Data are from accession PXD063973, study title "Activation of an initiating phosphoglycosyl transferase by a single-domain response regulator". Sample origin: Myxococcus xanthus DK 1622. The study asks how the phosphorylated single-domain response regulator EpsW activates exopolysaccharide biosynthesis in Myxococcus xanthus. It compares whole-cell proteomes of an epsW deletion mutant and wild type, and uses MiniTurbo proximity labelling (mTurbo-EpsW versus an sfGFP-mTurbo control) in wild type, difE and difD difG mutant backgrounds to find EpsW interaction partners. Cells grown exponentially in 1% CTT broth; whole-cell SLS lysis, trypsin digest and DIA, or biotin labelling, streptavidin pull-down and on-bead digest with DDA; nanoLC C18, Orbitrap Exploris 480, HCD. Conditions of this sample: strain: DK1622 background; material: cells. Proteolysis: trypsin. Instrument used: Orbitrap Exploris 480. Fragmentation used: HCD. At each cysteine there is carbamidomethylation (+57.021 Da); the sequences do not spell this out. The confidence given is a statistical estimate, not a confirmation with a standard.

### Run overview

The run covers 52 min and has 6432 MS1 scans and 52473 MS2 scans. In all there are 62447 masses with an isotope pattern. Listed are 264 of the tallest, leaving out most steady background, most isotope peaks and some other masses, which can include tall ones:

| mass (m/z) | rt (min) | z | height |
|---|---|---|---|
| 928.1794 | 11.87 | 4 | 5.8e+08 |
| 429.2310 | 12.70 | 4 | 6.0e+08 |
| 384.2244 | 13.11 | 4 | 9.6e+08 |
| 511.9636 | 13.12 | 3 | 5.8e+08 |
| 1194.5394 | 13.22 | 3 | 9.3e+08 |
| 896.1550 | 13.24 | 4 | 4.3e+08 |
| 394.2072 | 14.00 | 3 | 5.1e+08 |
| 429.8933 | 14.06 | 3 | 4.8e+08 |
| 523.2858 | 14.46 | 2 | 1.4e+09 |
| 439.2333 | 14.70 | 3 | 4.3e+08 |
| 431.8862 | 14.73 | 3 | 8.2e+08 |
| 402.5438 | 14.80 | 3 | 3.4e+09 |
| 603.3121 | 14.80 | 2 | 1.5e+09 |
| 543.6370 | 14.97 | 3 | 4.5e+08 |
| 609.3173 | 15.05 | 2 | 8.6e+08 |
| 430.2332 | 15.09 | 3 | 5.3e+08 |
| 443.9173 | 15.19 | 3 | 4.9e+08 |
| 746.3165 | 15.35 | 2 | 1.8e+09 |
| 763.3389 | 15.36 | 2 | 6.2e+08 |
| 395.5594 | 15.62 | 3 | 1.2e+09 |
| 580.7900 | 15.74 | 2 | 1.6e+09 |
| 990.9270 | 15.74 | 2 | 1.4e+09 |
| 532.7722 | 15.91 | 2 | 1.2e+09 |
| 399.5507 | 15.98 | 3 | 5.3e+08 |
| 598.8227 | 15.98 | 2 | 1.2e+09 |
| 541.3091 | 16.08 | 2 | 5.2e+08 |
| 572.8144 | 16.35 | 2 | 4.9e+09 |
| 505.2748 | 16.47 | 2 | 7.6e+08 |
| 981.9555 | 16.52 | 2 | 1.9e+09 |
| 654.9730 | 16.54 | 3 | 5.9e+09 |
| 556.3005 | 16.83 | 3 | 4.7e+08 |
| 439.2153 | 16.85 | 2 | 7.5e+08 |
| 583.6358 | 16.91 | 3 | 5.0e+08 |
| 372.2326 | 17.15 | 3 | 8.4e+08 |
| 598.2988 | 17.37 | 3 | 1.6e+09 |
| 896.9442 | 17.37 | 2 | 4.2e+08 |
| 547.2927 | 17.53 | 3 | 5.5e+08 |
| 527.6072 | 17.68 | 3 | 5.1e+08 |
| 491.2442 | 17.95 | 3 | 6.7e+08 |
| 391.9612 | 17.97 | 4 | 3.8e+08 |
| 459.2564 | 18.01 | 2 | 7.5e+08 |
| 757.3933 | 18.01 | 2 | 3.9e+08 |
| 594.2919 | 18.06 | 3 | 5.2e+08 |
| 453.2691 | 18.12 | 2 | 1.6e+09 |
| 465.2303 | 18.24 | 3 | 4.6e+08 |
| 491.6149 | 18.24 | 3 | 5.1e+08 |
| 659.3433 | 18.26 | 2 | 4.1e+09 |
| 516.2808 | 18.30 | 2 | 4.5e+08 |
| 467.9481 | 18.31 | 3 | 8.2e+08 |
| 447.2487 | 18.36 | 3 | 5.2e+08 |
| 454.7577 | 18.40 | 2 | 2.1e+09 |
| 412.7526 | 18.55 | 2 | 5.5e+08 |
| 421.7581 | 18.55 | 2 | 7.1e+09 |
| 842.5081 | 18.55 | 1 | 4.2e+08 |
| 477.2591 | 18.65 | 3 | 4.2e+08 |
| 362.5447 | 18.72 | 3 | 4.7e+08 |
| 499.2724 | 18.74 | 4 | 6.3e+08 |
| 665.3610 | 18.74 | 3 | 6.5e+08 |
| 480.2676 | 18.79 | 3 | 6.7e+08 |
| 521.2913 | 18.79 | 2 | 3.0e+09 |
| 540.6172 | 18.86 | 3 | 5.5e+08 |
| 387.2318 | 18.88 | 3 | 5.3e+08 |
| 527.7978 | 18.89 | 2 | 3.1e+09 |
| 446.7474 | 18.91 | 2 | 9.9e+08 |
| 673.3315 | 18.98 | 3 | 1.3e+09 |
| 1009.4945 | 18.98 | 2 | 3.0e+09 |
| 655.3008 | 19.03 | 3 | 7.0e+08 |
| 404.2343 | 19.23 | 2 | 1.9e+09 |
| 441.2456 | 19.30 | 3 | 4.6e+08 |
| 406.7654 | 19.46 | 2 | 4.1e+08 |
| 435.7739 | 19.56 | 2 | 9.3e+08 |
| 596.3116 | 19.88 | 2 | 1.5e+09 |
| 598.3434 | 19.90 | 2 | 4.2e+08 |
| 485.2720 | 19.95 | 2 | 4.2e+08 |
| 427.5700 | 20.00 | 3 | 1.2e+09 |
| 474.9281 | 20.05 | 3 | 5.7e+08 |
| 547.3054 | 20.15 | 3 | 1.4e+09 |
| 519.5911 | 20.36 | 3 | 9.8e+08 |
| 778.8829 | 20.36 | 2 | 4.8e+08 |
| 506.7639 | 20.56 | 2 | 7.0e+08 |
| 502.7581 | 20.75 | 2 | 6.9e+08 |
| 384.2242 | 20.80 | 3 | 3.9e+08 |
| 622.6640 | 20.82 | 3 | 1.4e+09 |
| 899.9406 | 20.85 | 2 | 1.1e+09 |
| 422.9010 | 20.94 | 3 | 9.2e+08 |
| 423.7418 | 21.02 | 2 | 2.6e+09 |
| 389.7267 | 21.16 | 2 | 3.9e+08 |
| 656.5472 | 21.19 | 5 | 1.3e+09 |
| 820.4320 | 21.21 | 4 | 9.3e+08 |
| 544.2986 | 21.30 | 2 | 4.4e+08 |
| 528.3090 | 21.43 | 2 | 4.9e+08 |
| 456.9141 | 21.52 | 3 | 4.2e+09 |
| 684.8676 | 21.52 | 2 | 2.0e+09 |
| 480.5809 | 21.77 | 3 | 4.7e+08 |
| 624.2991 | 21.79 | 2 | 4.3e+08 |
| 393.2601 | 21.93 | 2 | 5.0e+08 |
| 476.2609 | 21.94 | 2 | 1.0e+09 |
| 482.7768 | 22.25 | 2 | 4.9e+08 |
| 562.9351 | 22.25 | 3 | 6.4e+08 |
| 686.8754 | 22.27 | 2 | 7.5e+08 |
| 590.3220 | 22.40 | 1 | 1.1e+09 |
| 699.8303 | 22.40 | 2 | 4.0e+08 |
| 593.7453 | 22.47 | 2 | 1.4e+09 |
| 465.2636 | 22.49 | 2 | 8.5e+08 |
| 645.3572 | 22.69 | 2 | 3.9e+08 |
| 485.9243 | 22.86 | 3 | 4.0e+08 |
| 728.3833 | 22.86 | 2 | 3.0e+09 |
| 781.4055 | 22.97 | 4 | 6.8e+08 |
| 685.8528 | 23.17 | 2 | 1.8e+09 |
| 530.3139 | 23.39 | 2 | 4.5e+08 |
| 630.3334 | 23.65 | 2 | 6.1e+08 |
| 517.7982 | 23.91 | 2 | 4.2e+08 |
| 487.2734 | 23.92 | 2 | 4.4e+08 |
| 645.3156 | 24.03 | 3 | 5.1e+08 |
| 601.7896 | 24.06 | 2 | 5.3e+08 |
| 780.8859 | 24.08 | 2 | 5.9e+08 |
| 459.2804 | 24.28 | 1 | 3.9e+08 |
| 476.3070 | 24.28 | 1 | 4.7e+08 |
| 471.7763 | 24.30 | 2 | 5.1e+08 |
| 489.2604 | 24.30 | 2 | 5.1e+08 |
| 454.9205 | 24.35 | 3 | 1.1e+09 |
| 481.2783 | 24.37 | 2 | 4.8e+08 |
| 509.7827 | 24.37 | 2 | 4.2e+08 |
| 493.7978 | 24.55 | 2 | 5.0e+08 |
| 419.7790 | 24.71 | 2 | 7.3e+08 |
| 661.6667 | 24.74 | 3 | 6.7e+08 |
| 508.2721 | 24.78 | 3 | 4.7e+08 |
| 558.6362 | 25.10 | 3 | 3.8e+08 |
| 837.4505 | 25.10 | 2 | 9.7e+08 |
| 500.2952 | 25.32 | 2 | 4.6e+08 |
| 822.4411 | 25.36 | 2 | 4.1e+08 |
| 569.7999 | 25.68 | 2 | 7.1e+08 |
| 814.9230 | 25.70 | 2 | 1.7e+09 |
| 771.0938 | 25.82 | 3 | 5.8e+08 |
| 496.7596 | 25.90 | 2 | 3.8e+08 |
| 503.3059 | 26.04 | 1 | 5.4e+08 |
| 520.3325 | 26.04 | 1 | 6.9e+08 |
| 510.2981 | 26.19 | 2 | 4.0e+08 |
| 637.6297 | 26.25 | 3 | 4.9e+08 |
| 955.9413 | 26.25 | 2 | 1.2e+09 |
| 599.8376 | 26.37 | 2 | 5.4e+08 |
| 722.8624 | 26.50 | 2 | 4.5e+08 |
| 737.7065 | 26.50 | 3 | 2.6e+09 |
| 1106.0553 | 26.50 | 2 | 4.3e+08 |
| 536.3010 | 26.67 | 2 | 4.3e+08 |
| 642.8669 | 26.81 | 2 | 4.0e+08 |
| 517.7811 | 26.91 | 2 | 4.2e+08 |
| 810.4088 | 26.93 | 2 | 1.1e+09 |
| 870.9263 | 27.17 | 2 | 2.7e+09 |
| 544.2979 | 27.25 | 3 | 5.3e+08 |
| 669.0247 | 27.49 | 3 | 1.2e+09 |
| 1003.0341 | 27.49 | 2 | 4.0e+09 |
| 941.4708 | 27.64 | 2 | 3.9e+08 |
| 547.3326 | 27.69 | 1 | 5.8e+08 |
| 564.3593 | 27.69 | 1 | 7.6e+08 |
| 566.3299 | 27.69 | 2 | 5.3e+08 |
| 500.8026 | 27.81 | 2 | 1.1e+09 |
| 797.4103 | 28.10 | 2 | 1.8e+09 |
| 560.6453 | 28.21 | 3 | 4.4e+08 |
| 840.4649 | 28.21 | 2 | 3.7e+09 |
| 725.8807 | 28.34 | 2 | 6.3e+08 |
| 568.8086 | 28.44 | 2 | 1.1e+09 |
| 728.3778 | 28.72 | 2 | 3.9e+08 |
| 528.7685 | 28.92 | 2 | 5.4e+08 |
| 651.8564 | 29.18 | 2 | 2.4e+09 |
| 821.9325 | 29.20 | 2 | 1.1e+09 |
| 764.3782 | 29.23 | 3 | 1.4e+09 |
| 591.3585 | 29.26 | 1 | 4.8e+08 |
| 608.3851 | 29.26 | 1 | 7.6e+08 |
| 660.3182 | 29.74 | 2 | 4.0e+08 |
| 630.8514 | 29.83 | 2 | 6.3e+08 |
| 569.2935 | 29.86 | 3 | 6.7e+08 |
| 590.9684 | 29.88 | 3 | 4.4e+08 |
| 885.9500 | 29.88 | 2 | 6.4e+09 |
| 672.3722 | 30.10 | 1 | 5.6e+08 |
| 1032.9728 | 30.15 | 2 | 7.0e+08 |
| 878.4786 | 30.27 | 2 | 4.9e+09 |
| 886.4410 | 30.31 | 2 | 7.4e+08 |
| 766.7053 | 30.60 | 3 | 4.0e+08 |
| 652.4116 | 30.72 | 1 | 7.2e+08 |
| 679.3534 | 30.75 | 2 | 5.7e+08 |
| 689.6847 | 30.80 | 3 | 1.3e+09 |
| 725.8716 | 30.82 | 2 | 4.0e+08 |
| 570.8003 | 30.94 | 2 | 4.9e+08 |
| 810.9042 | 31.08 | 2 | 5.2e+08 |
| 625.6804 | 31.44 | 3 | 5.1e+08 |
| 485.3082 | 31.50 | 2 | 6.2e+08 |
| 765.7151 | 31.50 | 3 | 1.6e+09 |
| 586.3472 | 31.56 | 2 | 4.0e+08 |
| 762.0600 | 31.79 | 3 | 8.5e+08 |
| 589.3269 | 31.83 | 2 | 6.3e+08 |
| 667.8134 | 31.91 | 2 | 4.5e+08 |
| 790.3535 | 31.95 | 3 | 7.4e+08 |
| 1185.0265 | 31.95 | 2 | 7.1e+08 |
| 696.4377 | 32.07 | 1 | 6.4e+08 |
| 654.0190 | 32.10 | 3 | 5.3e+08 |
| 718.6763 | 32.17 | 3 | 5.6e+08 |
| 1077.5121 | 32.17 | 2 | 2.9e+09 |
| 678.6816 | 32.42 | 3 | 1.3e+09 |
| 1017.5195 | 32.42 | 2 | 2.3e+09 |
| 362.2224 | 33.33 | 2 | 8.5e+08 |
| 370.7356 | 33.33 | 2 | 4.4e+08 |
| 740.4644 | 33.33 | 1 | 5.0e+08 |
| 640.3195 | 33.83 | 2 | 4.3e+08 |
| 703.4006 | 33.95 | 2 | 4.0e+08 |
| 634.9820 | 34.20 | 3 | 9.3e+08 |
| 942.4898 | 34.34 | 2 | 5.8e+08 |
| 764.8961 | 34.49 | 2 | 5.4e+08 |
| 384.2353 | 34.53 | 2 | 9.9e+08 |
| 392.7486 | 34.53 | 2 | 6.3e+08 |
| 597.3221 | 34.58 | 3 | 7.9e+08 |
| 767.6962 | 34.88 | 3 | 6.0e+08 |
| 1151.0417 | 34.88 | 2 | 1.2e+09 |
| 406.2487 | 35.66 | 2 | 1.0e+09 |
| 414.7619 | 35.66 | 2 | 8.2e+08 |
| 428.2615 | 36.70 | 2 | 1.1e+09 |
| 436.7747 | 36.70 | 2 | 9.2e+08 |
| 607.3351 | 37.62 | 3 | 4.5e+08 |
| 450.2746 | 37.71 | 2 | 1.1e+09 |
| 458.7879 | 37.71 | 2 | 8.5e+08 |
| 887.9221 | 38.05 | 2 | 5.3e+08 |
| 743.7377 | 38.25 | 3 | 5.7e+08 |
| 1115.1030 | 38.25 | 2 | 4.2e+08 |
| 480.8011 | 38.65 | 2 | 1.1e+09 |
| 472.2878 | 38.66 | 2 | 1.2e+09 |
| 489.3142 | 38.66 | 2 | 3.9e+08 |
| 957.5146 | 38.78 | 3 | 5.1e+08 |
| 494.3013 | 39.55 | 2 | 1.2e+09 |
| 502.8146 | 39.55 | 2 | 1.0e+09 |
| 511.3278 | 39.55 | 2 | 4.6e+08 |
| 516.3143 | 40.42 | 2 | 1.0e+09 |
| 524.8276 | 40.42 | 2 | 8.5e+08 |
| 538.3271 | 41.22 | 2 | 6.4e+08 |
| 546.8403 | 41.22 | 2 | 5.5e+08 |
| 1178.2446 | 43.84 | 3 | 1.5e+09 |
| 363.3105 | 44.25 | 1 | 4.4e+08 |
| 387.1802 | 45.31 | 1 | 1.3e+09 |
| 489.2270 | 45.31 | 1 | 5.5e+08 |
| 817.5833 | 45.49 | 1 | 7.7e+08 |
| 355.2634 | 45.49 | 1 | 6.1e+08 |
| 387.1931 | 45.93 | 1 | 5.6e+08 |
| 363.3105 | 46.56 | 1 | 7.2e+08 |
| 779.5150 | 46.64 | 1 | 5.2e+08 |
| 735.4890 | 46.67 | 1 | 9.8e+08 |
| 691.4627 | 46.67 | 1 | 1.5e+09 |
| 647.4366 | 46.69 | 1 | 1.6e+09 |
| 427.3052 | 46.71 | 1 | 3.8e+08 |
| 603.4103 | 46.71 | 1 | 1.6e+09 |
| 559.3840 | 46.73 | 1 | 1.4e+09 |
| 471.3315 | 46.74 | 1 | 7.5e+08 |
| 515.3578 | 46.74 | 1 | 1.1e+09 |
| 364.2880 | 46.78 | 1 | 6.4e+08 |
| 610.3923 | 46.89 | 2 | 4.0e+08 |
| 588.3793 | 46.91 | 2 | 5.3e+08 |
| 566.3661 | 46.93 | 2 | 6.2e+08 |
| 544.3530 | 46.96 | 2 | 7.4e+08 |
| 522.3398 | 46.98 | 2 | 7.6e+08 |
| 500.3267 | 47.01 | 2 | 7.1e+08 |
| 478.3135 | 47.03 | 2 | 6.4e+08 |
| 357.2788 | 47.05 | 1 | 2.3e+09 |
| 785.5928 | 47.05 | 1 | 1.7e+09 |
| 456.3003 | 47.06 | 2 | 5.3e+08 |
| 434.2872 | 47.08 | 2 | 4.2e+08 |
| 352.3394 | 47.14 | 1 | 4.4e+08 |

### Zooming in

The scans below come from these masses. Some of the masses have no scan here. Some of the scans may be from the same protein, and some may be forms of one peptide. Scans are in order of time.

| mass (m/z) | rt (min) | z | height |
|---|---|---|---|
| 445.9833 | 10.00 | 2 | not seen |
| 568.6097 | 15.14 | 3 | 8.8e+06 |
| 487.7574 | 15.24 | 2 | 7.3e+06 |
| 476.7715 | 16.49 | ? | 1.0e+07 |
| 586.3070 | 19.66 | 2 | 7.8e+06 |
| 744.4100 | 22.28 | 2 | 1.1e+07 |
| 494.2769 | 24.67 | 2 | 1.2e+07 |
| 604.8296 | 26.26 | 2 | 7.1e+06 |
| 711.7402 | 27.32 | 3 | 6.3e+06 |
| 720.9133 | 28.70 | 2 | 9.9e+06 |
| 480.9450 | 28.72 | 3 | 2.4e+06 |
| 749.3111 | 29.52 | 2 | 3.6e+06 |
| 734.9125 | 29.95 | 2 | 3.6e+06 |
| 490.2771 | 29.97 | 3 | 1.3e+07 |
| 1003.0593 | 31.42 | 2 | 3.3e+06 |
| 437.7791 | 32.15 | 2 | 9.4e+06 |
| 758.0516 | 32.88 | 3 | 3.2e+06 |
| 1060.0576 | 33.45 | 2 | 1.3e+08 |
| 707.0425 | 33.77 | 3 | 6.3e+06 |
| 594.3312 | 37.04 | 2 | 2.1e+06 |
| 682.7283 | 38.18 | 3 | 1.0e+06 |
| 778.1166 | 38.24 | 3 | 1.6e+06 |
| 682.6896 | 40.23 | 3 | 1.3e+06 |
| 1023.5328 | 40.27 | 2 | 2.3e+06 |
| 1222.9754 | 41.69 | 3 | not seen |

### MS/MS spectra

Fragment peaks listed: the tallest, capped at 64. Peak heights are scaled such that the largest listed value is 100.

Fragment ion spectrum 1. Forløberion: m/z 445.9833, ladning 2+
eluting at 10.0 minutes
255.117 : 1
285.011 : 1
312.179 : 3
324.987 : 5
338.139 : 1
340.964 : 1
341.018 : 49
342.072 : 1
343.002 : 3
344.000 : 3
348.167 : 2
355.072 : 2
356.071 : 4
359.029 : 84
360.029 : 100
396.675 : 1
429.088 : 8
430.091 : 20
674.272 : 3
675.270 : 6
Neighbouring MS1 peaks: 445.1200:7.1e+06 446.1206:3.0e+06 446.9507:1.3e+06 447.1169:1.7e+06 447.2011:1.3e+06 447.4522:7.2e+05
Best match: unknown

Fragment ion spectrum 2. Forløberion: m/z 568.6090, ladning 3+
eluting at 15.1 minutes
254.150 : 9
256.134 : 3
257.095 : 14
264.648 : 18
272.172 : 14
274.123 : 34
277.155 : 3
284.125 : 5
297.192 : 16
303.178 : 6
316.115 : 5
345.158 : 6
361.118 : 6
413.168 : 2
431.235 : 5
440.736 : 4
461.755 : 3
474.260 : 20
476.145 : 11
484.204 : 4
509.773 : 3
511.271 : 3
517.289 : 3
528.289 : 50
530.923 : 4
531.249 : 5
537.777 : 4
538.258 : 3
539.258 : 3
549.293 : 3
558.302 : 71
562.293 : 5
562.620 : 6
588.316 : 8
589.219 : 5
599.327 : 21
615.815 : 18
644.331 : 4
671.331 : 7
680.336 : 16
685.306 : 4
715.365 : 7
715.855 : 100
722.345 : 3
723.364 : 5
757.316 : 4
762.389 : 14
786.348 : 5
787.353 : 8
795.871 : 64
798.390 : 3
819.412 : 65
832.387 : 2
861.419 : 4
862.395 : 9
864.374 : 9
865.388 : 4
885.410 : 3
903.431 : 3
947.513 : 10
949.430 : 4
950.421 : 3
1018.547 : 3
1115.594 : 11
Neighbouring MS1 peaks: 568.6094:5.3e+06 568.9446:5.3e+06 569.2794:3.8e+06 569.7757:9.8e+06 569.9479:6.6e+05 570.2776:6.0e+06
Best match: LCAEDPAKGYAPQAGR
Est. probability: 0.99
From: Acetyl-CoA carboxylase, biotin carboxylase (accC, Q1DG58)
Annotation:
715.86 y(14)^2
558.30 y(11)^2
819.41 y(8)
795.87 y(15)^2
528.29 y(5)
274.12 b(2)
599.33 y(6)
474.26 y(9)^2
264.65 y(5)^2
615.82 y(12)^2
680.34 y(13)^2
297.19 PAK internal
762.39 y(7)
476.15 CAED internal
1115.59 y(11)
947.51 y(9)
588.32 PAKGYA internal
787.35 y(15)-NH3^2
671.33 y(13)-H2O^2
303.18 y(3)
361.12 CAE internal
345.16 b(3)
316.12 AED internal
284.13 DPA internal
431.24 y(4)
757.32 b(7)
1018.55 y(10)
509.77 y(10)^2
885.41 b(8)
256.13 y(5)-NH3^2
413.17 AEDP internal

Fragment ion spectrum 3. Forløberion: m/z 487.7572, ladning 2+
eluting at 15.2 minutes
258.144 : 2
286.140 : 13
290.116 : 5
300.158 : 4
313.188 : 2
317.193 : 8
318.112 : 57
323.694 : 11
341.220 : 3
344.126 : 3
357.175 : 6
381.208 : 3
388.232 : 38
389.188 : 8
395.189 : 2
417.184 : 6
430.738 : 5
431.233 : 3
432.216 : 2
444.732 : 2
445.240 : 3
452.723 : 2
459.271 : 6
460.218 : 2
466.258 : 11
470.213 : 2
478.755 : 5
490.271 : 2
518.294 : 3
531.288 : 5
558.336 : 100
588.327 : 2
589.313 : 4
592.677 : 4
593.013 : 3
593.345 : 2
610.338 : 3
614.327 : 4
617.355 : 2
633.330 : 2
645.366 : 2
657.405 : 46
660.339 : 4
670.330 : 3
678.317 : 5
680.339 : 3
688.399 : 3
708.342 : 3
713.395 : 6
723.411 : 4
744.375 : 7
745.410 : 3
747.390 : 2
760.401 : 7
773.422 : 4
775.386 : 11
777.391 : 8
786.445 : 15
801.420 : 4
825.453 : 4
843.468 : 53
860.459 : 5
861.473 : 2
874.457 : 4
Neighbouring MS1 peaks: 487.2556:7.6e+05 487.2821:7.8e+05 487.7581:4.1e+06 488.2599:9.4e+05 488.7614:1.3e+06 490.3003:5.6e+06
Best match: MGEVAVAAAR
Est. probability: 0.99
From: Acetyl-CoA carboxylase, biotin carboxylase (accC, Q1DG58)
Annotation:
558.34 y(6)
318.11 b(3)
843.47 y(9)
657.41 y(7)
388.23 y(4)
786.45 y(8)
317.19 y(3)
389.19 a(4)
417.18 b(4)
478.76 p-H2O^2
290.12 a(3)
825.45 y(9)-H2O
300.16 EVA internal
341.22 VAVA internal
313.19 AVAA internal
470.21 b(5)-H2O
Likely co-fragmented peptide: VGEAVITER, charge 2, m/z 487.27; its peaks: b(3) 286.14, b(4) 357.18, y(4) 518.29, y(6) 688.40

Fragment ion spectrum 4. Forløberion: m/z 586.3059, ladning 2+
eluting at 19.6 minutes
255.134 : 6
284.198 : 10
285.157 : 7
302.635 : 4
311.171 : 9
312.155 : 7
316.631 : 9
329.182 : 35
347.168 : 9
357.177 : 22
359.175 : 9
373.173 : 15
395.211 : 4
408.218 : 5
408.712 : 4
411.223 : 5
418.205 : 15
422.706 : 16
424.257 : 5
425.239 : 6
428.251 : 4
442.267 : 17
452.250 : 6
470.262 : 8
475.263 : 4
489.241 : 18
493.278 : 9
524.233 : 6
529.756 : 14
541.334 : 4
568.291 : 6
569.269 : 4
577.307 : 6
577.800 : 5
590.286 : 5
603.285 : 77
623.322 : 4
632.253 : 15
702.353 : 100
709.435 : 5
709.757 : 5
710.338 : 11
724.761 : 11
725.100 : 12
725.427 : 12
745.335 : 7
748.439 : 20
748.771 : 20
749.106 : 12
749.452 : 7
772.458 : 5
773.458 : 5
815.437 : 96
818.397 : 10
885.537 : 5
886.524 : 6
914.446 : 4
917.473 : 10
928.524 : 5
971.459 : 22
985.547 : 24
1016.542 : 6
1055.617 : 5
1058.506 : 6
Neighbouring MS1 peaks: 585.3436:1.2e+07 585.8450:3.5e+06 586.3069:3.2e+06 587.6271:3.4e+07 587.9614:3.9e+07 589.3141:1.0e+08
Best match: GEGLLVNAAGDR
Est. probability: 0.99
From: a variant or close relative of Acetylornithine aminotransferase (argD, P59318)
Annotation:
702.35 y(7)
815.44 y(8)
603.29 y(6)
329.18 a(4)
985.55 y(10)
357.18 b(4)
489.24 y(5)
442.27 a(5)
418.21 y(4)
284.20 GLL internal
347.17 y(3)
493.28 y(10)^2
470.26 b(5)
285.16 VNA internal
577.31 p-H2O^2
452.25 b(5)-H2O
928.52 y(9)
577.80 p-NH3^2
408.22 y(8)^2

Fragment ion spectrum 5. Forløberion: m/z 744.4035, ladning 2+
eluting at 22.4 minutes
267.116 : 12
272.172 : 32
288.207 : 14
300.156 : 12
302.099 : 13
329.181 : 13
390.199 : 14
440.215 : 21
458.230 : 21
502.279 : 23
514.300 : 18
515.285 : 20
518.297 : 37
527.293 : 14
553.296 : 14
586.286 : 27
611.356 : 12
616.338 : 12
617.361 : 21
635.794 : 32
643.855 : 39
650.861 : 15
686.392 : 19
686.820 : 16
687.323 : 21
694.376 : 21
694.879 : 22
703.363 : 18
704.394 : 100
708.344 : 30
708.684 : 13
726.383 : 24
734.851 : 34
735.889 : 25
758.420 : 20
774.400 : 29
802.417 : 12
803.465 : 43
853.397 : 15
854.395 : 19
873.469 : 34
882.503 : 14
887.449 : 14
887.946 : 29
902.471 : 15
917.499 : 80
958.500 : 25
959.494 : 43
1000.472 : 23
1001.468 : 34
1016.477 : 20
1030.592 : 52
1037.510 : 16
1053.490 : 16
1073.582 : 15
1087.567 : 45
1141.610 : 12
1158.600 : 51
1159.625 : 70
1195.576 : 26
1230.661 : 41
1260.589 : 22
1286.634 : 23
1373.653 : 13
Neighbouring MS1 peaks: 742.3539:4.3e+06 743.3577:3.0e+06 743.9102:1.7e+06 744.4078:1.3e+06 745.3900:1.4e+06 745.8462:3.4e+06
Best match: GTVAELNVSVGSQVK
Est. probability: 0.99
From: Acetyl-CoA carboxylase, biotin carboxylase (accC, Q1DG58)
Annotation:
704.39 y(7)
917.50 y(9)
1159.63 y(11)
1030.59 y(10)
803.47 y(8)
1230.66 y(12)
518.30 y(5)
735.89 p-NH3^2
617.36 y(6)
440.22 b(5)-H2O
458.23 b(5)
686.39 y(7)-H2O
553.30 b(6)-H2O
329.18 b(4)
1141.61 y(11)-H2O
300.16 VAE internal
Likely co-fragmented peptide: VTKADVVAALEGGEK, charge 2, m/z 743.91; its peaks: y(4) 390.20, b(5) 515.29, y(7) 703.36, y(8) 774.40, y(9) 873.47, y(11) 1087.57, y(12) 1158.60

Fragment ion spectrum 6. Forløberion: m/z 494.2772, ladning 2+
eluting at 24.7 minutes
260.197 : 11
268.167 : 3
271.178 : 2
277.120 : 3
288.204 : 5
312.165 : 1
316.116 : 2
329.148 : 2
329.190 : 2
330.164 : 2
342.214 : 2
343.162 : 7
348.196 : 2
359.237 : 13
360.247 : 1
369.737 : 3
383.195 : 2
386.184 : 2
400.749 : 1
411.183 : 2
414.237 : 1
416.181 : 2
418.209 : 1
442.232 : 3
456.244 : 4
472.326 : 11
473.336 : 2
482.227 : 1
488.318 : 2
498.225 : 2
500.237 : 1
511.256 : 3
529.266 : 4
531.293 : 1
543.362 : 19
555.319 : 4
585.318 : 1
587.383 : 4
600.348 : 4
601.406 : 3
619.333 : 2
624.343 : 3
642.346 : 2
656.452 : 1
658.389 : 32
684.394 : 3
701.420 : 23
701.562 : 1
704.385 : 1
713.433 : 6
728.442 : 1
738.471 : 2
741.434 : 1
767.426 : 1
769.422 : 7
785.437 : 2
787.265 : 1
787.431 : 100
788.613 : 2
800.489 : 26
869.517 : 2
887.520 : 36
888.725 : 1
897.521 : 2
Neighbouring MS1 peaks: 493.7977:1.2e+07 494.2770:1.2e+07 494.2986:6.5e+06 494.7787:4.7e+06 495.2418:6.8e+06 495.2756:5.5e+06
Best match: SIEDALAIR
Est. probability: 0.99
From: NADH:ubiquinone reductase (non-electrogenic) (MXAN_1442, Q1DCC4)
Annotation:
787.43 y(7)
658.39 y(6)
543.36 y(5)
359.24 y(3)
472.33 y(4)
769.42 y(7)-H2O
288.20 y(2)
316.12 EDA internal
330.16 b(3)
498.23 b(5)-H2O
342.21 y(3)-NH3
271.18 y(2)-NH3

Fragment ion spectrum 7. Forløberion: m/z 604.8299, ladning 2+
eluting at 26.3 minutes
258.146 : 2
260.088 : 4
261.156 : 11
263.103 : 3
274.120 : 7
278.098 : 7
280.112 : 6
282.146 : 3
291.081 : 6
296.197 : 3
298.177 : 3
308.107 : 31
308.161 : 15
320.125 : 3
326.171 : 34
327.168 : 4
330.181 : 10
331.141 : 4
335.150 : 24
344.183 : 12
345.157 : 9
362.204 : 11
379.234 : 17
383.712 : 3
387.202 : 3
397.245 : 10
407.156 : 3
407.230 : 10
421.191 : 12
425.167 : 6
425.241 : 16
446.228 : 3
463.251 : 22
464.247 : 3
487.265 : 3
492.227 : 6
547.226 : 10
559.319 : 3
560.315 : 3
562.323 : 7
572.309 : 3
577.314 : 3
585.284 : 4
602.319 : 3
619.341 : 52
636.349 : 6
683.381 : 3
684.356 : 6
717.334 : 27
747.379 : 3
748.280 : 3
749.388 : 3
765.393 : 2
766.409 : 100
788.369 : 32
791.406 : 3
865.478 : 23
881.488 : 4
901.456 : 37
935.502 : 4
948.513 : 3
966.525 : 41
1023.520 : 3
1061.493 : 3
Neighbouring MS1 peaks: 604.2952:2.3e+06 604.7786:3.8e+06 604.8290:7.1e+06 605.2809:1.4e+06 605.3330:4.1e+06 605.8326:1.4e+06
Best match: ELTVFGVTTNK
Est. probability: 0.99
From: Acetyl-CoA carboxylase, biotin carboxylase (accC, Q1DG58)
Annotation:
766.41 y(7)
619.34 y(6)
966.53 y(9)
326.17 b(3)-H2O
865.48 y(8)
463.25 y(4)
425.24 b(4)-H2O
344.18 b(3)
261.16 y(2)
362.20 y(3)
562.32 y(5)
749.39 y(7)-NH3
446.23 y(4)-NH3
383.71 y(7)^2
948.51 b(9)
602.32 y(6)-NH3
572.31 b(5)-H2O
258.15 GVT internal

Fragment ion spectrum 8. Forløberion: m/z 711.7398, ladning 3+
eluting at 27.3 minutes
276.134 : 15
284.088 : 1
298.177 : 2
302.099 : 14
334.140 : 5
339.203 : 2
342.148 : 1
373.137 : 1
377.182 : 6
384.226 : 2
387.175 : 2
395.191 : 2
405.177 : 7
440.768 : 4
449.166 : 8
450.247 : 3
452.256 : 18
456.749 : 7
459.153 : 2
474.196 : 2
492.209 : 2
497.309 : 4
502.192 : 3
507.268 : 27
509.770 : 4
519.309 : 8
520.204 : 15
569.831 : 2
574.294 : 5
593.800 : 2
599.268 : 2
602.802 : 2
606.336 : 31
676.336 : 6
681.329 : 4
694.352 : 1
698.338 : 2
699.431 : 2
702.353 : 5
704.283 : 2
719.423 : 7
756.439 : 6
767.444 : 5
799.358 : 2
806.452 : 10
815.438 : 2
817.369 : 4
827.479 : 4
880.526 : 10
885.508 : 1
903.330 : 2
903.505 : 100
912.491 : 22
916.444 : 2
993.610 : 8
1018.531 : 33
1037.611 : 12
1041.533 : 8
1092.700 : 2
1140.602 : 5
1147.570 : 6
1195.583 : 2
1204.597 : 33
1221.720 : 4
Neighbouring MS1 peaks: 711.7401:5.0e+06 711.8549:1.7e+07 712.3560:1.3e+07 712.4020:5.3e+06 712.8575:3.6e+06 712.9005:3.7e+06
Best match: KAVGPATAAILVEPIQGEGGVR
Est. probability: 0.90
From: Acetylornithine aminotransferase (argD, P59318)
Annotation:
912.49 y(9)
880.53 b(10)
1041.53 y(10)
993.61 b(11)
456.75 y(9)^2
767.44 b(9)
702.35 y(7)
1140.60 y(11)
574.29 y(6)
497.31 b(11)^2
440.77 b(10)^2
1221.72 b(13)
384.23 b(9)^2
339.20 b(4)-NH3
815.44 y(8)
Likely co-fragmented peptide: AFGEDPSIVGGFAR, charge 2, m/z 711.86; its peaks: b(3) 276.13, b(4) 405.18, y(4) 450.25, y(5) 507.27, b(5) 520.20, y(6) 606.34, y(7) 719.42, y(8) 806.45, b(8) 817.37, y(9) 903.51, b(9) 916.44, y(10) 1018.53, y(11) 1147.57, y(12) 1204.60

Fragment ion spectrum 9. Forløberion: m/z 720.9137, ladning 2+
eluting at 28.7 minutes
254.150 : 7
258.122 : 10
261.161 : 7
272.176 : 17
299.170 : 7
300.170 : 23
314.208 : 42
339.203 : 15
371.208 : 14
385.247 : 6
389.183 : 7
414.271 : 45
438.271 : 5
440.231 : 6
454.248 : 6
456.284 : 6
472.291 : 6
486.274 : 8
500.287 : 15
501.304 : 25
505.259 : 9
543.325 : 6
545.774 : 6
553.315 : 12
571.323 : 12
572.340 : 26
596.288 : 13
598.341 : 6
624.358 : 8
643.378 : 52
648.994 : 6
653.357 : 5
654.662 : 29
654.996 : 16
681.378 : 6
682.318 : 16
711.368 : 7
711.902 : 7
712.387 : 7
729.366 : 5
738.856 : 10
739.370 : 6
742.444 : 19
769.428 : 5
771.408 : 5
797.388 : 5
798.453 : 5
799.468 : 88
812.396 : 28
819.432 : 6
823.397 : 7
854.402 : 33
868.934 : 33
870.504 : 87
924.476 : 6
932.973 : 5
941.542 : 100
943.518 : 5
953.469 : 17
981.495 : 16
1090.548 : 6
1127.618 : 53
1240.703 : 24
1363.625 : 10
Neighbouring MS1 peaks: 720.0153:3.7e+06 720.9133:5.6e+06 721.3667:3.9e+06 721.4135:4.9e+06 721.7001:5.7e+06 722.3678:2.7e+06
Best match: TVLWAAGVAASPVAK
Est. probability: 0.99
From: NADH:ubiquinone reductase (non-electrogenic) (MXAN_1442, Q1DCC4)
Annotation:
941.54 y(11)
799.47 y(9)
870.50 y(10)
1127.62 y(12)
643.38 y(7)
414.27 y(4)
314.21 b(3)
572.34 y(6)
501.30 y(5)
1240.70 y(13)
300.17 LW internal
742.44 y(8)
272.18 LW-CO internal
500.29 b(4)
371.21 LWA internal
571.32 b(5)
553.32 b(5)-H2O
258.12 WA internal
299.17 AAGV internal
711.90 p-H2O^2
472.29 a(4)
681.38 b(7)-H2O
798.45 b(8)

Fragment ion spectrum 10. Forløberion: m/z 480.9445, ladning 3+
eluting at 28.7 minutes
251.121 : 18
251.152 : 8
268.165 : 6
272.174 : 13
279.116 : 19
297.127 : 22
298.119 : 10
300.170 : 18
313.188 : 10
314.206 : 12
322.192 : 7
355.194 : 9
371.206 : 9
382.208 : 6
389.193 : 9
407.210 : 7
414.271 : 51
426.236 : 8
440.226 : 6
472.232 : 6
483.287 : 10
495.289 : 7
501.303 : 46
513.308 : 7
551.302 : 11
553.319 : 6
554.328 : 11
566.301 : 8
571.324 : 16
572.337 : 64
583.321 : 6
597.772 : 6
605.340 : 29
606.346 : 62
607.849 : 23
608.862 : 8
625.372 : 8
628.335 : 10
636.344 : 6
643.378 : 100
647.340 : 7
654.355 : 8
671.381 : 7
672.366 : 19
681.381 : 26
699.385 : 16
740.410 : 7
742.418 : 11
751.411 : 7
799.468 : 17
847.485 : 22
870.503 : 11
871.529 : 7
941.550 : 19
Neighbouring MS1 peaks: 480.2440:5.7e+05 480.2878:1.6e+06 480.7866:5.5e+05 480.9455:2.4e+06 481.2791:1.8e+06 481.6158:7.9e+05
Same neutral mass as scan 9, in a different charge state and at about the same time. Shared peaks include scan 9's b(5), y(4), y(5), y(6), y(7), y(9), y(10) and y(11).
Best match: TVLWAAGVAASPVAK
Est. probability: 0.99
From: NADH:ubiquinone reductase (non-electrogenic) (MXAN_1442, Q1DCC4)
Annotation:
643.38 y(7)
572.34 y(6)
414.27 y(4)
501.30 y(5)
941.55 y(11)
300.17 LW internal
799.47 y(9)
699.39 b(7)
571.32 b(5)
272.17 LW-CO internal
314.21 b(3)
870.50 y(10)
554.33 y(6)-H2O
313.19 y(7)-H2O^2
483.29 y(5)-H2O
371.21 LWA internal
625.37 y(7)-H2O
251.15 y(5)^2
322.19 y(7)^2
553.32 b(5)-H2O
268.17 PVA internal

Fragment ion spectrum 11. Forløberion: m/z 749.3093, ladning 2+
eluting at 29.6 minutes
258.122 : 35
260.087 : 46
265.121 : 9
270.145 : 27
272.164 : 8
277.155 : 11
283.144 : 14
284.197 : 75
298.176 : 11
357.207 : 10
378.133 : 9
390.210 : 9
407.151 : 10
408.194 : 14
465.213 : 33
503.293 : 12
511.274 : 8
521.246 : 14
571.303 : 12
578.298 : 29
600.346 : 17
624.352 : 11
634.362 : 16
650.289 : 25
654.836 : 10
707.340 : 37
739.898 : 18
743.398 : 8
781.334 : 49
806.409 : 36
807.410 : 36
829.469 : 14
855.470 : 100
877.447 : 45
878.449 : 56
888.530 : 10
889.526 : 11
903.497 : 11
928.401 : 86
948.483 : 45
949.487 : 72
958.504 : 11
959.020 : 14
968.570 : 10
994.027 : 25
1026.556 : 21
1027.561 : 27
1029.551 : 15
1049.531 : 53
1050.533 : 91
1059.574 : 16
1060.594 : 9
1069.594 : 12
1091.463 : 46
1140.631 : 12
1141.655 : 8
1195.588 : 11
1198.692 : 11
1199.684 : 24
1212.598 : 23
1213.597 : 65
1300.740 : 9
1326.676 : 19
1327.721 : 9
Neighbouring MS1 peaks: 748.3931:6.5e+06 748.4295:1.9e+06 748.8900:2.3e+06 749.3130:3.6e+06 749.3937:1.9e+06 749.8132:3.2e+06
Best match: SGDFYFMEMNTR
Est. probability: 0.99
From: Acetyl-CoA carboxylase, biotin carboxylase (accC, Q1DG58)
Annotation:
928.40 y(7)
781.33 y(6)
1091.46 y(8)
260.09 b(3)
650.29 y(5)
521.25 y(4)
407.15 b(4)
390.21 y(3)

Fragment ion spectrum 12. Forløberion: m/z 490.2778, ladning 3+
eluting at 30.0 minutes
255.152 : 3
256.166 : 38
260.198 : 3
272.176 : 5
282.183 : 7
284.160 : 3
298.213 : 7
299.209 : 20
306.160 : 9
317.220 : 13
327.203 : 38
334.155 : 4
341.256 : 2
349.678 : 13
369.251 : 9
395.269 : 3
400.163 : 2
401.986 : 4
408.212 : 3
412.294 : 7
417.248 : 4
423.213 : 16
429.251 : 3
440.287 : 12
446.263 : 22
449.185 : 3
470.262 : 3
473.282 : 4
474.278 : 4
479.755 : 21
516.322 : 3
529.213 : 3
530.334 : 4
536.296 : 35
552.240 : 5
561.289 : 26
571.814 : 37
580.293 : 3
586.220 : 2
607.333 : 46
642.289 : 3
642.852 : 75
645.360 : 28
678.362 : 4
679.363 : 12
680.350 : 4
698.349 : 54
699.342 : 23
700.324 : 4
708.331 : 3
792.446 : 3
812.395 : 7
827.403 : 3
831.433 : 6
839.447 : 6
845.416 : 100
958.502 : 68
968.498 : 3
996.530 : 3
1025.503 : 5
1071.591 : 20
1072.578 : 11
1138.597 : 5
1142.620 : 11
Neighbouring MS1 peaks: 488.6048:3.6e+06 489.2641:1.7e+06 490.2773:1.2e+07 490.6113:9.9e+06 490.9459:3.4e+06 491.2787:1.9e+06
Best match: ALAAALLFHDEGLK
Est. probability: 0.99
From: Acetyl-CoA carboxylase, biotin carboxylase (accC, Q1DG58)
Annotation:
845.42 y(7)
642.85 y(12)^2
958.50 y(8)
698.35 y(6)
607.33 y(11)^2
256.17 b(3)
327.20 b(4)
571.81 y(10)^2
536.30 y(9)^2
561.29 y(5)
446.26 y(4)
479.76 y(8)^2
299.21 y(3)-H2O
1071.59 y(9)
423.21 y(7)^2
349.68 y(6)^2
317.22 y(3)
1142.62 y(10)
369.25 AALL internal
298.21 ALL internal
260.20 y(2)
827.40 y(7)-H2O
400.16 FHD internal
Likely co-fragmented peptide: FWDIIER, charge 2, m/z 489.76; its peaks: b(2) 334.16, y(3) 417.25, b(3) 449.19, y(4) 530.33, y(5) 645.36, y(6) 831.43

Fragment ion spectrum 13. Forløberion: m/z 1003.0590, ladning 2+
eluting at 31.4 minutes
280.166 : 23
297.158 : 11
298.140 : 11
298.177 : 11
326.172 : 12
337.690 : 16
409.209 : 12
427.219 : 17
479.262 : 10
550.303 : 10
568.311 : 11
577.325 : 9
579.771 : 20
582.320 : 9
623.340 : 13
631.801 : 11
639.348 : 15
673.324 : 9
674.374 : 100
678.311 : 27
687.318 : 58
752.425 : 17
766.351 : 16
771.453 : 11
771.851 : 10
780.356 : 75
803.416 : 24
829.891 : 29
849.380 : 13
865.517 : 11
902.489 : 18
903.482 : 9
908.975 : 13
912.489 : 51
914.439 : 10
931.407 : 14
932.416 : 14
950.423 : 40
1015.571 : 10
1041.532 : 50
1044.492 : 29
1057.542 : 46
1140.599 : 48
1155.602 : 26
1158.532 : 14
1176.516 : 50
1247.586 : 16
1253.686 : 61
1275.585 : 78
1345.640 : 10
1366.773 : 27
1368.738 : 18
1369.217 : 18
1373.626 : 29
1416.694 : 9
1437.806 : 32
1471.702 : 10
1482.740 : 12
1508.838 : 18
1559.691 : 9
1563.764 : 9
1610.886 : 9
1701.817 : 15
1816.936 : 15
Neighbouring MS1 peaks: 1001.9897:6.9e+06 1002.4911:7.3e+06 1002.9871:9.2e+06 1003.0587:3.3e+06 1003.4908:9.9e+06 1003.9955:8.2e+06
Against scan 8, the neutral mass is about 128.09 Da lighter. Recurring here: scan 8's y(9), y(10) and y(11). Moved by the same mass: scan 8's b(9) to 639.35 (b(8) here), b(10) to 752.43 (b(9) here), b(11) to 865.52 (b(10) here).
Best match: AVGPATAAILVEPIQGEGGVR
Est. probability: 0.90
From: Acetylornithine aminotransferase (argD, P59318)
Annotation:
1253.69 y(12)
912.49 y(9)
1041.53 y(10)
1140.60 y(11)
1437.81 y(14)
1366.77 y(13)
1508.84 y(15)
752.43 b(9)
639.35 b(8)
326.17 VEP internal
865.52 b(10)
568.31 b(7)
550.30 b(7)-H2O
479.26 b(6)-H2O

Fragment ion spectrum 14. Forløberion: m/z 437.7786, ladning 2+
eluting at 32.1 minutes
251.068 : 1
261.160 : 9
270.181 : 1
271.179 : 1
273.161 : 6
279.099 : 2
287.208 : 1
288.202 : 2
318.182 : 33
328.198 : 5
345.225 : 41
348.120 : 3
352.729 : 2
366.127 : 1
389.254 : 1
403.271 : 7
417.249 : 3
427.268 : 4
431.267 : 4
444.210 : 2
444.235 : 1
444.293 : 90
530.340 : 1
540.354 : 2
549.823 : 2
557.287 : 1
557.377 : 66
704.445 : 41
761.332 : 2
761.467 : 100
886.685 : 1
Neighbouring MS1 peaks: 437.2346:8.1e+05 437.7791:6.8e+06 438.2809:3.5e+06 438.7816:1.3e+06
Best match: LGFLVGLR
Est. probability: 0.99
From: Acetylornithine aminotransferase (argD, P59318)
Annotation:
761.47 y(7)
444.29 y(4)
557.38 y(5)
704.45 y(6)
345.23 y(3)
318.18 b(3)
261.16 FL internal
403.27 a(4)
328.20 y(3)-NH3
427.27 y(4)-NH3
431.27 b(4)
417.25 GFLV internal
288.20 y(2)
352.73 y(6)^2
540.35 y(5)-NH3
270.18 LVG internal
530.34 b(5)
271.18 y(2)-NH3

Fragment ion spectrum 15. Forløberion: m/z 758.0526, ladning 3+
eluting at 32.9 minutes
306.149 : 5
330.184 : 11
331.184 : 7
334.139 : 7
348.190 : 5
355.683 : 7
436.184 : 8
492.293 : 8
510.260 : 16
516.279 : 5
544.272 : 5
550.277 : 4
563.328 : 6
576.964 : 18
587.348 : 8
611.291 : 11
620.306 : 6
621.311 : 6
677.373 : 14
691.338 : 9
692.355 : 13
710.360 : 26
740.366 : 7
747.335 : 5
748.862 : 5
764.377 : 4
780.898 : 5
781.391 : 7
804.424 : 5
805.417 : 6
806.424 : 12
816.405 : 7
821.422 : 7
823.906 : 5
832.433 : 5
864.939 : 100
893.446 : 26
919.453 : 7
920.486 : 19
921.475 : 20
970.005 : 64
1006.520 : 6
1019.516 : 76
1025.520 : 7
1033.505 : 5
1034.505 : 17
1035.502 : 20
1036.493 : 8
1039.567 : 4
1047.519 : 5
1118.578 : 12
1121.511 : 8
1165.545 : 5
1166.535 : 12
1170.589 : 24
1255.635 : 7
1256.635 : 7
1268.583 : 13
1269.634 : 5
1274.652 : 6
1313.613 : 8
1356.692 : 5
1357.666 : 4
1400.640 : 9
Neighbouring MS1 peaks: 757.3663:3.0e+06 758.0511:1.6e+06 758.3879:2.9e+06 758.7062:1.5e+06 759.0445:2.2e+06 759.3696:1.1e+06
Best match: GFEPLPAGFTHVPYGDLEAVR
Est. probability: 0.99
From: Acetylornithine aminotransferase (argD, P59318)
Annotation:
864.94 y(16)^2
1019.52 y(9)
970.01 y(18)^2
921.48 y(17)^2
510.26 y(9)^2
1118.58 y(10)
611.29 PAGFTH internal
587.35 y(5)
816.41 y(15)^2
1025.52 y(19)-H2O^2
1256.64 y(11) iso1
1255.64 y(11)
334.14 b(3)
306.15 a(3)
516.28 a(5)
780.90 y(14)^2
544.27 b(5)
1356.69 y(12)

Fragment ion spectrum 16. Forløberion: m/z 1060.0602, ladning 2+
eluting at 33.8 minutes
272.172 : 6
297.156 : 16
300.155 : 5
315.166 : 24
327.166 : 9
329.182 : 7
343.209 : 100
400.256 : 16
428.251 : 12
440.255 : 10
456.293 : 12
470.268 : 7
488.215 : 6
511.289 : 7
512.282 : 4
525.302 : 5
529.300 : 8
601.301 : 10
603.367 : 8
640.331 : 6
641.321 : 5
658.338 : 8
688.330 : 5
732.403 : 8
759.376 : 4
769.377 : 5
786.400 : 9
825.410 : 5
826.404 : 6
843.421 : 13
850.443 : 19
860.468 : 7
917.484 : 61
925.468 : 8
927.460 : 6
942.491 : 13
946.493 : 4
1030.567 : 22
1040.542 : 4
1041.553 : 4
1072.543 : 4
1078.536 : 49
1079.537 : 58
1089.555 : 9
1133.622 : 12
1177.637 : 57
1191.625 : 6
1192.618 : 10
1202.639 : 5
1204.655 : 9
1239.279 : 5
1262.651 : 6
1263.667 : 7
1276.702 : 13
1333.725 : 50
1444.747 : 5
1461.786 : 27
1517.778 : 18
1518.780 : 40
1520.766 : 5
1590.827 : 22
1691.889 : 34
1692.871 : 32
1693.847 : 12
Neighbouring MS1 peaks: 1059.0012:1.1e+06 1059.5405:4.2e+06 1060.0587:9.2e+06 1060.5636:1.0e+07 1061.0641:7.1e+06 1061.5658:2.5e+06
Best match: VTNITEQGVFIGQEFIPAR
Est. probability: 0.99
From: NADH:ubiquinone reductase (non-electrogenic) (MXAN_1442, Q1DCC4)
Annotation:
343.21 y(3)
917.48 y(8)
1177.64 y(10)
1333.73 y(12)
1691.89 y(15)
1461.79 y(13)
315.17 b(3)
1030.57 y(9)
1590.83 y(14)
297.16 b(3)-H2O
400.26 a(4)
1276.70 y(11)
843.42 b(8)
942.49 b(9)
456.29 y(4)
428.25 b(4)
786.40 b(7)
1089.56 b(10)
732.40 y(6)
925.47 b(9)-NH3
529.30 b(5)
658.34 b(6)
603.37 y(5)
860.47 y(7)
511.29 b(5)-H2O
329.18 TNI internal
640.33 b(6)-H2O
1202.64 b(11)
1444.75 y(13)-NH3
769.38 b(7)-NH3
825.41 b(8)-H2O

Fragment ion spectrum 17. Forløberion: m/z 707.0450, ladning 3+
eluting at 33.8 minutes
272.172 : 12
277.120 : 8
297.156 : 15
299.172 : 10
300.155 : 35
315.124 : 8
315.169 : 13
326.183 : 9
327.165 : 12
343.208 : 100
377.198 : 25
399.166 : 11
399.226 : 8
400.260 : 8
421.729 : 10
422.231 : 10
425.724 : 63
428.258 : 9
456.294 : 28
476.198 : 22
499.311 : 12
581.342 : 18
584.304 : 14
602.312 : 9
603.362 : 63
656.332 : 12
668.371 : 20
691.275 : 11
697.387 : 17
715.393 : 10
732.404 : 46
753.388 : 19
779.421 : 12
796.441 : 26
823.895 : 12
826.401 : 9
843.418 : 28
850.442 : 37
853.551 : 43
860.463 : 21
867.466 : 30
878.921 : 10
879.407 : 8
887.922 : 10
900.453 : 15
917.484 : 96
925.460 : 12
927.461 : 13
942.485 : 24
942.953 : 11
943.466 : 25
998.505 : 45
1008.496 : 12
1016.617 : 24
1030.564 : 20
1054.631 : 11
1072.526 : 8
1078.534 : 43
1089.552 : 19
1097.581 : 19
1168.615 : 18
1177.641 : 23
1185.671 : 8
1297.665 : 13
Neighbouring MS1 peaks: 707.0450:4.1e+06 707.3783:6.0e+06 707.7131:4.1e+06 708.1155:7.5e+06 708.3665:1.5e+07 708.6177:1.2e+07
The same neutral mass as scan 16, in a different charge state and at about the same time. Shared peaks include that scan's y(3), y(4), y(5), y(6), y(7), y(8), y(9) and y(10).
Best match: VTNITEQGVFIGQEFIPAR
Est. probability: 0.99
From: NADH:ubiquinone reductase (non-electrogenic) (MXAN_1442, Q1DCC4)
Annotation:
343.21 y(3)
917.48 y(8)
603.36 y(5)
732.40 y(6)
456.29 y(4)
843.42 b(8)
942.49 b(9)
1177.64 y(10)
860.46 y(7)
1030.56 y(9)
1089.55 b(10)
900.45 y(8)-NH3
297.16 b(3)-H2O
315.17 b(3)
925.46 b(9)-NH3
299.17 IGQ internal
422.23 y(7)-H2O^2 iso1
421.73 y(7)-H2O^2
326.18 y(3)-NH3
826.40 b(8)-NH3
428.26 b(4)
1072.53 b(10)-NH3
277.12 EF internal

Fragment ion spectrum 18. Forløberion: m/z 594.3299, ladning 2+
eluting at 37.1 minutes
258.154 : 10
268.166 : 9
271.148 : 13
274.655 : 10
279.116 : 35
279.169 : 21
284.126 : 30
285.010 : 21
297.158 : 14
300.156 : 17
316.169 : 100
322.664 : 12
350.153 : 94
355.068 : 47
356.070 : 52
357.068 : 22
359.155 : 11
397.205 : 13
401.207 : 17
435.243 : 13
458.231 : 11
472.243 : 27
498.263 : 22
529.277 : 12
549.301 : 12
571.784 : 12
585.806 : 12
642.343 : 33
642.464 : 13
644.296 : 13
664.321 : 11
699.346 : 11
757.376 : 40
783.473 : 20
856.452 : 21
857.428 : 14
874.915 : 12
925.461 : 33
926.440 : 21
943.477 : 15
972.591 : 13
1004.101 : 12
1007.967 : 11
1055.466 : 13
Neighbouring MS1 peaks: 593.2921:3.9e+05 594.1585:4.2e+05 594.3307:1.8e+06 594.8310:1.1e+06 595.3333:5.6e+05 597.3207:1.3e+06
Best match: LADTAGLDVSLL
Est. probability: 0.99
From: Acetyl-CoA carboxylase, biotin carboxylase (accC, Q1DG58)
Annotation:
757.38 b(8)
925.46 b(10)-H2O
642.34 b(7)
472.24 b(5)
856.45 b(9)
401.21 b(4)
300.16 b(3)
943.48 b(10)
359.16 ADTA internal

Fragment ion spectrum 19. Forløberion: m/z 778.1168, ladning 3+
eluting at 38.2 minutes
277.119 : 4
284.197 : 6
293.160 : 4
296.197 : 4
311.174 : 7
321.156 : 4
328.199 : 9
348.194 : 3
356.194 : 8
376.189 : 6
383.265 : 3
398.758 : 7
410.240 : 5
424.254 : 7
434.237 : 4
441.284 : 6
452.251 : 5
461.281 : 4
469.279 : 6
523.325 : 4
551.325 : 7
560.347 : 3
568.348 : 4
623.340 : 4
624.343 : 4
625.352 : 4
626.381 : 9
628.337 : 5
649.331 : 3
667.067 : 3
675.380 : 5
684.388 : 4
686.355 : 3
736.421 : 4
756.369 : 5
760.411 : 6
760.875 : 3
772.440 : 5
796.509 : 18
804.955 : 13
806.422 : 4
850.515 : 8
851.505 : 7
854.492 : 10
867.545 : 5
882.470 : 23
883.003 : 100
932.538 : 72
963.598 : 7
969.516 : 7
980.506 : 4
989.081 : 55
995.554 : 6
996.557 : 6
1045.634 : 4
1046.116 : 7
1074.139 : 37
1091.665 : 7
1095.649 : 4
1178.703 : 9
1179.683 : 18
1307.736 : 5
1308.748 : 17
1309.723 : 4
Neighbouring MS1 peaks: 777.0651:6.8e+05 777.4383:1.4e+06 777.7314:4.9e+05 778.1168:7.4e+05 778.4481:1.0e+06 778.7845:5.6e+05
Best match: GQGLLVGVELDREVAPVIAQLR
Est. probability: 0.99
From: a variant or close relative of Acetylornithine aminotransferase (argD, P59318)
Annotation:
883.00 y(16)^2
932.54 y(17)^2
989.08 y(18)^2
1074.14 y(20)^2
796.51 y(7)
804.96 y(14)^2
854.49 y(15)^2
328.20 a(4)
626.38 y(11)^2
356.19 b(4)
850.52 y(8)-NH3
398.76 y(7)^2
551.33 b(6)-NH3
284.20 GLL internal
760.41 b(15)-NH3^2
441.28 a(5)
469.28 b(5)
772.44 p-NH3^3
452.25 b(5)-NH3
867.55 y(8)
675.38 y(12)-NH3^2
568.35 b(6)
1045.63 y(19)^2
1095.65 y(10)
383.27 GLLV internal

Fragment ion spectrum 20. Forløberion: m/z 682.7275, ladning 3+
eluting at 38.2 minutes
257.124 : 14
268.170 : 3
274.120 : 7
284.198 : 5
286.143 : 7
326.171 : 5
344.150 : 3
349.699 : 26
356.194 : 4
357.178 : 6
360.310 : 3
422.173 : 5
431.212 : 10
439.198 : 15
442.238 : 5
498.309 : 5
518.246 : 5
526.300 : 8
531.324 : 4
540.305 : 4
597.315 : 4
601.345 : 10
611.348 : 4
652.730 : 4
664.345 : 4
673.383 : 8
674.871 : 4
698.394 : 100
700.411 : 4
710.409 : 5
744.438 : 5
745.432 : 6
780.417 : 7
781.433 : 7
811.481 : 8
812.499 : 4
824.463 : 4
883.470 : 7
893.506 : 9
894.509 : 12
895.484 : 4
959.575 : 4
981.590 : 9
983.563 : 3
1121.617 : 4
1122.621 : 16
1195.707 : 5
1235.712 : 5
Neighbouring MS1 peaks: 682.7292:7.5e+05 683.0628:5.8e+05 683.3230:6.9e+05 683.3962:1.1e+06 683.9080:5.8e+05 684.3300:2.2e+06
Best match: GAQVGLPEVTLGLLPGGGGVVR
Est. probability: 0.90
From: Fatty oxidation complex, alpha subunit (fadJ, Q1CWX2)
Annotation:
698.39 y(8)
349.70 y(8)^2
1122.62 b(12)
257.12 b(3)
601.35 y(7)
981.59 y(11)
811.48 y(9)
526.30 b(6)
326.17 PEV internal
1195.71 y(13)
1235.71 b(13)
284.20 LGL internal
356.19 b(4)
959.58 y(20)^2
540.31 PEVTL internal

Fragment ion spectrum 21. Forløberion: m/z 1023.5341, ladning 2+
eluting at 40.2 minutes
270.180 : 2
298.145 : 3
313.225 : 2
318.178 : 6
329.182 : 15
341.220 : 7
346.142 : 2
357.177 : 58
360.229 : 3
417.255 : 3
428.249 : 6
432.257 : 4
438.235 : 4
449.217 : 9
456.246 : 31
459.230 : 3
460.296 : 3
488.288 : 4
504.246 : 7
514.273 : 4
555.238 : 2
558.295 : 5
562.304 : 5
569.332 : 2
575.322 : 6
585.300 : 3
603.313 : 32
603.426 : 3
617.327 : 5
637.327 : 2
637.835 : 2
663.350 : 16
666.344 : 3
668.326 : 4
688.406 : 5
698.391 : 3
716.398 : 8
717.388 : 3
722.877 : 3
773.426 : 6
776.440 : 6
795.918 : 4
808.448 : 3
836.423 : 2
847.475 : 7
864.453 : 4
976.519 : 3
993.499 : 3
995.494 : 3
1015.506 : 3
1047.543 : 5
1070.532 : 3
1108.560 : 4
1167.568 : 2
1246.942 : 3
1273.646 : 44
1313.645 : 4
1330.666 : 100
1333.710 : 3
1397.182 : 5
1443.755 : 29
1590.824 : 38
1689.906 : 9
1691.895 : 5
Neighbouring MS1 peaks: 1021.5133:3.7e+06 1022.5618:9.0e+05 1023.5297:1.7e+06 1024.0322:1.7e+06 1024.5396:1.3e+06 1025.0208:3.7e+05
Best match: DAGLVFIGPEAEAITLMGNK
Est. probability: 0.99
From: Acetyl-CoA carboxylase, biotin carboxylase (accC, Q1DG58)
Annotation:
1330.67 y(13)
357.18 b(4)
1273.65 y(12)
1590.82 y(15)
603.31 b(6)
456.25 b(5)
1443.76 y(14)
663.35 y(6)
329.18 a(4)
1689.91 y(16)
449.22 y(4)
716.40 b(7)
341.22 AGLV internal
847.48 y(8)
776.44 y(7)
318.18 y(3)
575.32 a(6)
773.43 b(8)
428.25 a(5)
562.30 y(5)
688.41 a(7)
1047.54 y(10)
1313.65 y(13)-NH3
795.92 y(15)^2
438.24 b(5)-H2O
976.52 y(9)
698.39 b(7)-H2O
585.30 b(6)-H2O
360.23 LVF internal
637.84 y(12)^2 iso1
637.33 y(12)^2
270.18 GLV internal

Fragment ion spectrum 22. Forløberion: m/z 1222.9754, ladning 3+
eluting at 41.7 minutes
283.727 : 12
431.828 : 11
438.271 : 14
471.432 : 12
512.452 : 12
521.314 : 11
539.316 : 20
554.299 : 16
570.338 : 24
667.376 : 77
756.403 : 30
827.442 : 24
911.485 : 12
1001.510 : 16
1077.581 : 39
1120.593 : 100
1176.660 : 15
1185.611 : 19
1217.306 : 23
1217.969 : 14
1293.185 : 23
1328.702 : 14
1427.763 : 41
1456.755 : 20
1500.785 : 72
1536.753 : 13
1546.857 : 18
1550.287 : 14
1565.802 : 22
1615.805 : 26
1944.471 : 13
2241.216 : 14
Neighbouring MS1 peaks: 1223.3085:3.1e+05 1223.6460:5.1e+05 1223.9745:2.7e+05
Best match: LPAGVTGAPFTAGSSLPPEALADAEAVVHLAGEPVAQR
Est. probability: 0.90
From: NAD dependent epimerase/dehydratase family protein (MXAN_0892, Q1DDX0)
Annotation:
1120.59 y(22)^2
667.38 b(8)
1500.79 y(30)^2
1427.76 b(16)
1077.58 y(10)
756.40 y(7)
570.34 y(5)
827.44 y(8)
1217.31 p-NH3^3
539.32 b(6)
1546.86 y(15)
1176.66 y(11)
438.27 b(5)
911.49 b(10)
521.31 b(6)-H2O

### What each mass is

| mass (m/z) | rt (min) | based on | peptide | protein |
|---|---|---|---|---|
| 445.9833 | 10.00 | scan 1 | unassigned | - |
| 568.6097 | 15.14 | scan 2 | LCAEDPAKGYAPQAGR | accC |
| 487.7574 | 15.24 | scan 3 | MGEVAVAAAR | accC |
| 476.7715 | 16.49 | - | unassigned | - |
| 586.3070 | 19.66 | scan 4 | GEGLLVNAAGDR | a variant or close relative of argD |
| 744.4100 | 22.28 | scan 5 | GTVAELNVSVGSQVK | accC |
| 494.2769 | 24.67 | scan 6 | SIEDALAIR | NADH:ubiquinone reductase (non-electrogenic) (Q1DCC4) |
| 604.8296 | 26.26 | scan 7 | ELTVFGVTTNK | accC |
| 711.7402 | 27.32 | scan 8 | KAVGPATAAILVEPIQGEGGVR | argD |
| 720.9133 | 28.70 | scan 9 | TVLWAAGVAASPVAK | NADH:ubiquinone reductase (non-electrogenic) (Q1DCC4) |
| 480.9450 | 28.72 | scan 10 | TVLWAAGVAASPVAK | NADH:ubiquinone reductase (non-electrogenic) (Q1DCC4) |
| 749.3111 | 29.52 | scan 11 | SGDFYFMEMNTR | accC |
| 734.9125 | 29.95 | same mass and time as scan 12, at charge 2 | ALAAALLFHDEGLK | accC |
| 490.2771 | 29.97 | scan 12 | ALAAALLFHDEGLK | accC |
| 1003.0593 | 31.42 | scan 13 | AVGPATAAILVEPIQGEGGVR | argD |
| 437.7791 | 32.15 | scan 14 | LGFLVGLR | argD |
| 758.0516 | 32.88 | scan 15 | GFEPLPAGFTHVPYGDLEAVR | argD |
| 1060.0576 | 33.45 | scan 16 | VTNITEQGVFIGQEFIPAR | NADH:ubiquinone reductase (non-electrogenic) (Q1DCC4) |
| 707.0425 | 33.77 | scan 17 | VTNITEQGVFIGQEFIPAR | NADH:ubiquinone reductase (non-electrogenic) (Q1DCC4) |
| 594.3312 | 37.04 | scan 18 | LADTAGLDVSLL | accC |
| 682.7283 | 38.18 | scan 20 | GAQVGLPEVTLGLLPGGGGVVR | fadJ |
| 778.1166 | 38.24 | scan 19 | GQGLLVGVELDREVAPVIAQLR | a variant or close relative of argD |
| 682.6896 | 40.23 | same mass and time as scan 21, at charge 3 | DAGLVFIGPEAEAITLMGNK | accC |
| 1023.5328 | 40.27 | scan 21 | DAGLVFIGPEAEAITLMGNK | accC |
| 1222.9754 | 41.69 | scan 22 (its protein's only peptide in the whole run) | LPAGVTGAPFTAGSSLPPEALADAEAVVHLAGEPVAQR | NAD dependent epimerase/dehydratase family protein (Q1DDX0) (rests on one peptide) |

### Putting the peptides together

- Scans 2, 3, 5, 7, 11, 12, 18 and 21: 8 peptides of Acetyl-CoA carboxylase, biotin carboxylase (accC, Q1DG58). These scans cover residues 99-118, 257-266, 283-294, 341-356, 411-421, 464-489 and 636-650 of its 664 residues.
- Scans 4, 8, 13, 14, 15 and 19: 6 peptides of Acetylornithine aminotransferase (argD, P59318) or of its close relatives.
- Scans 6, 9, 10, 16 and 17: 3 peptides of NADH:ubiquinone reductase (non-electrogenic) (MXAN_1442, Q1DCC4). These scans cover residues 131-139 and 240-273 of its 461 residues.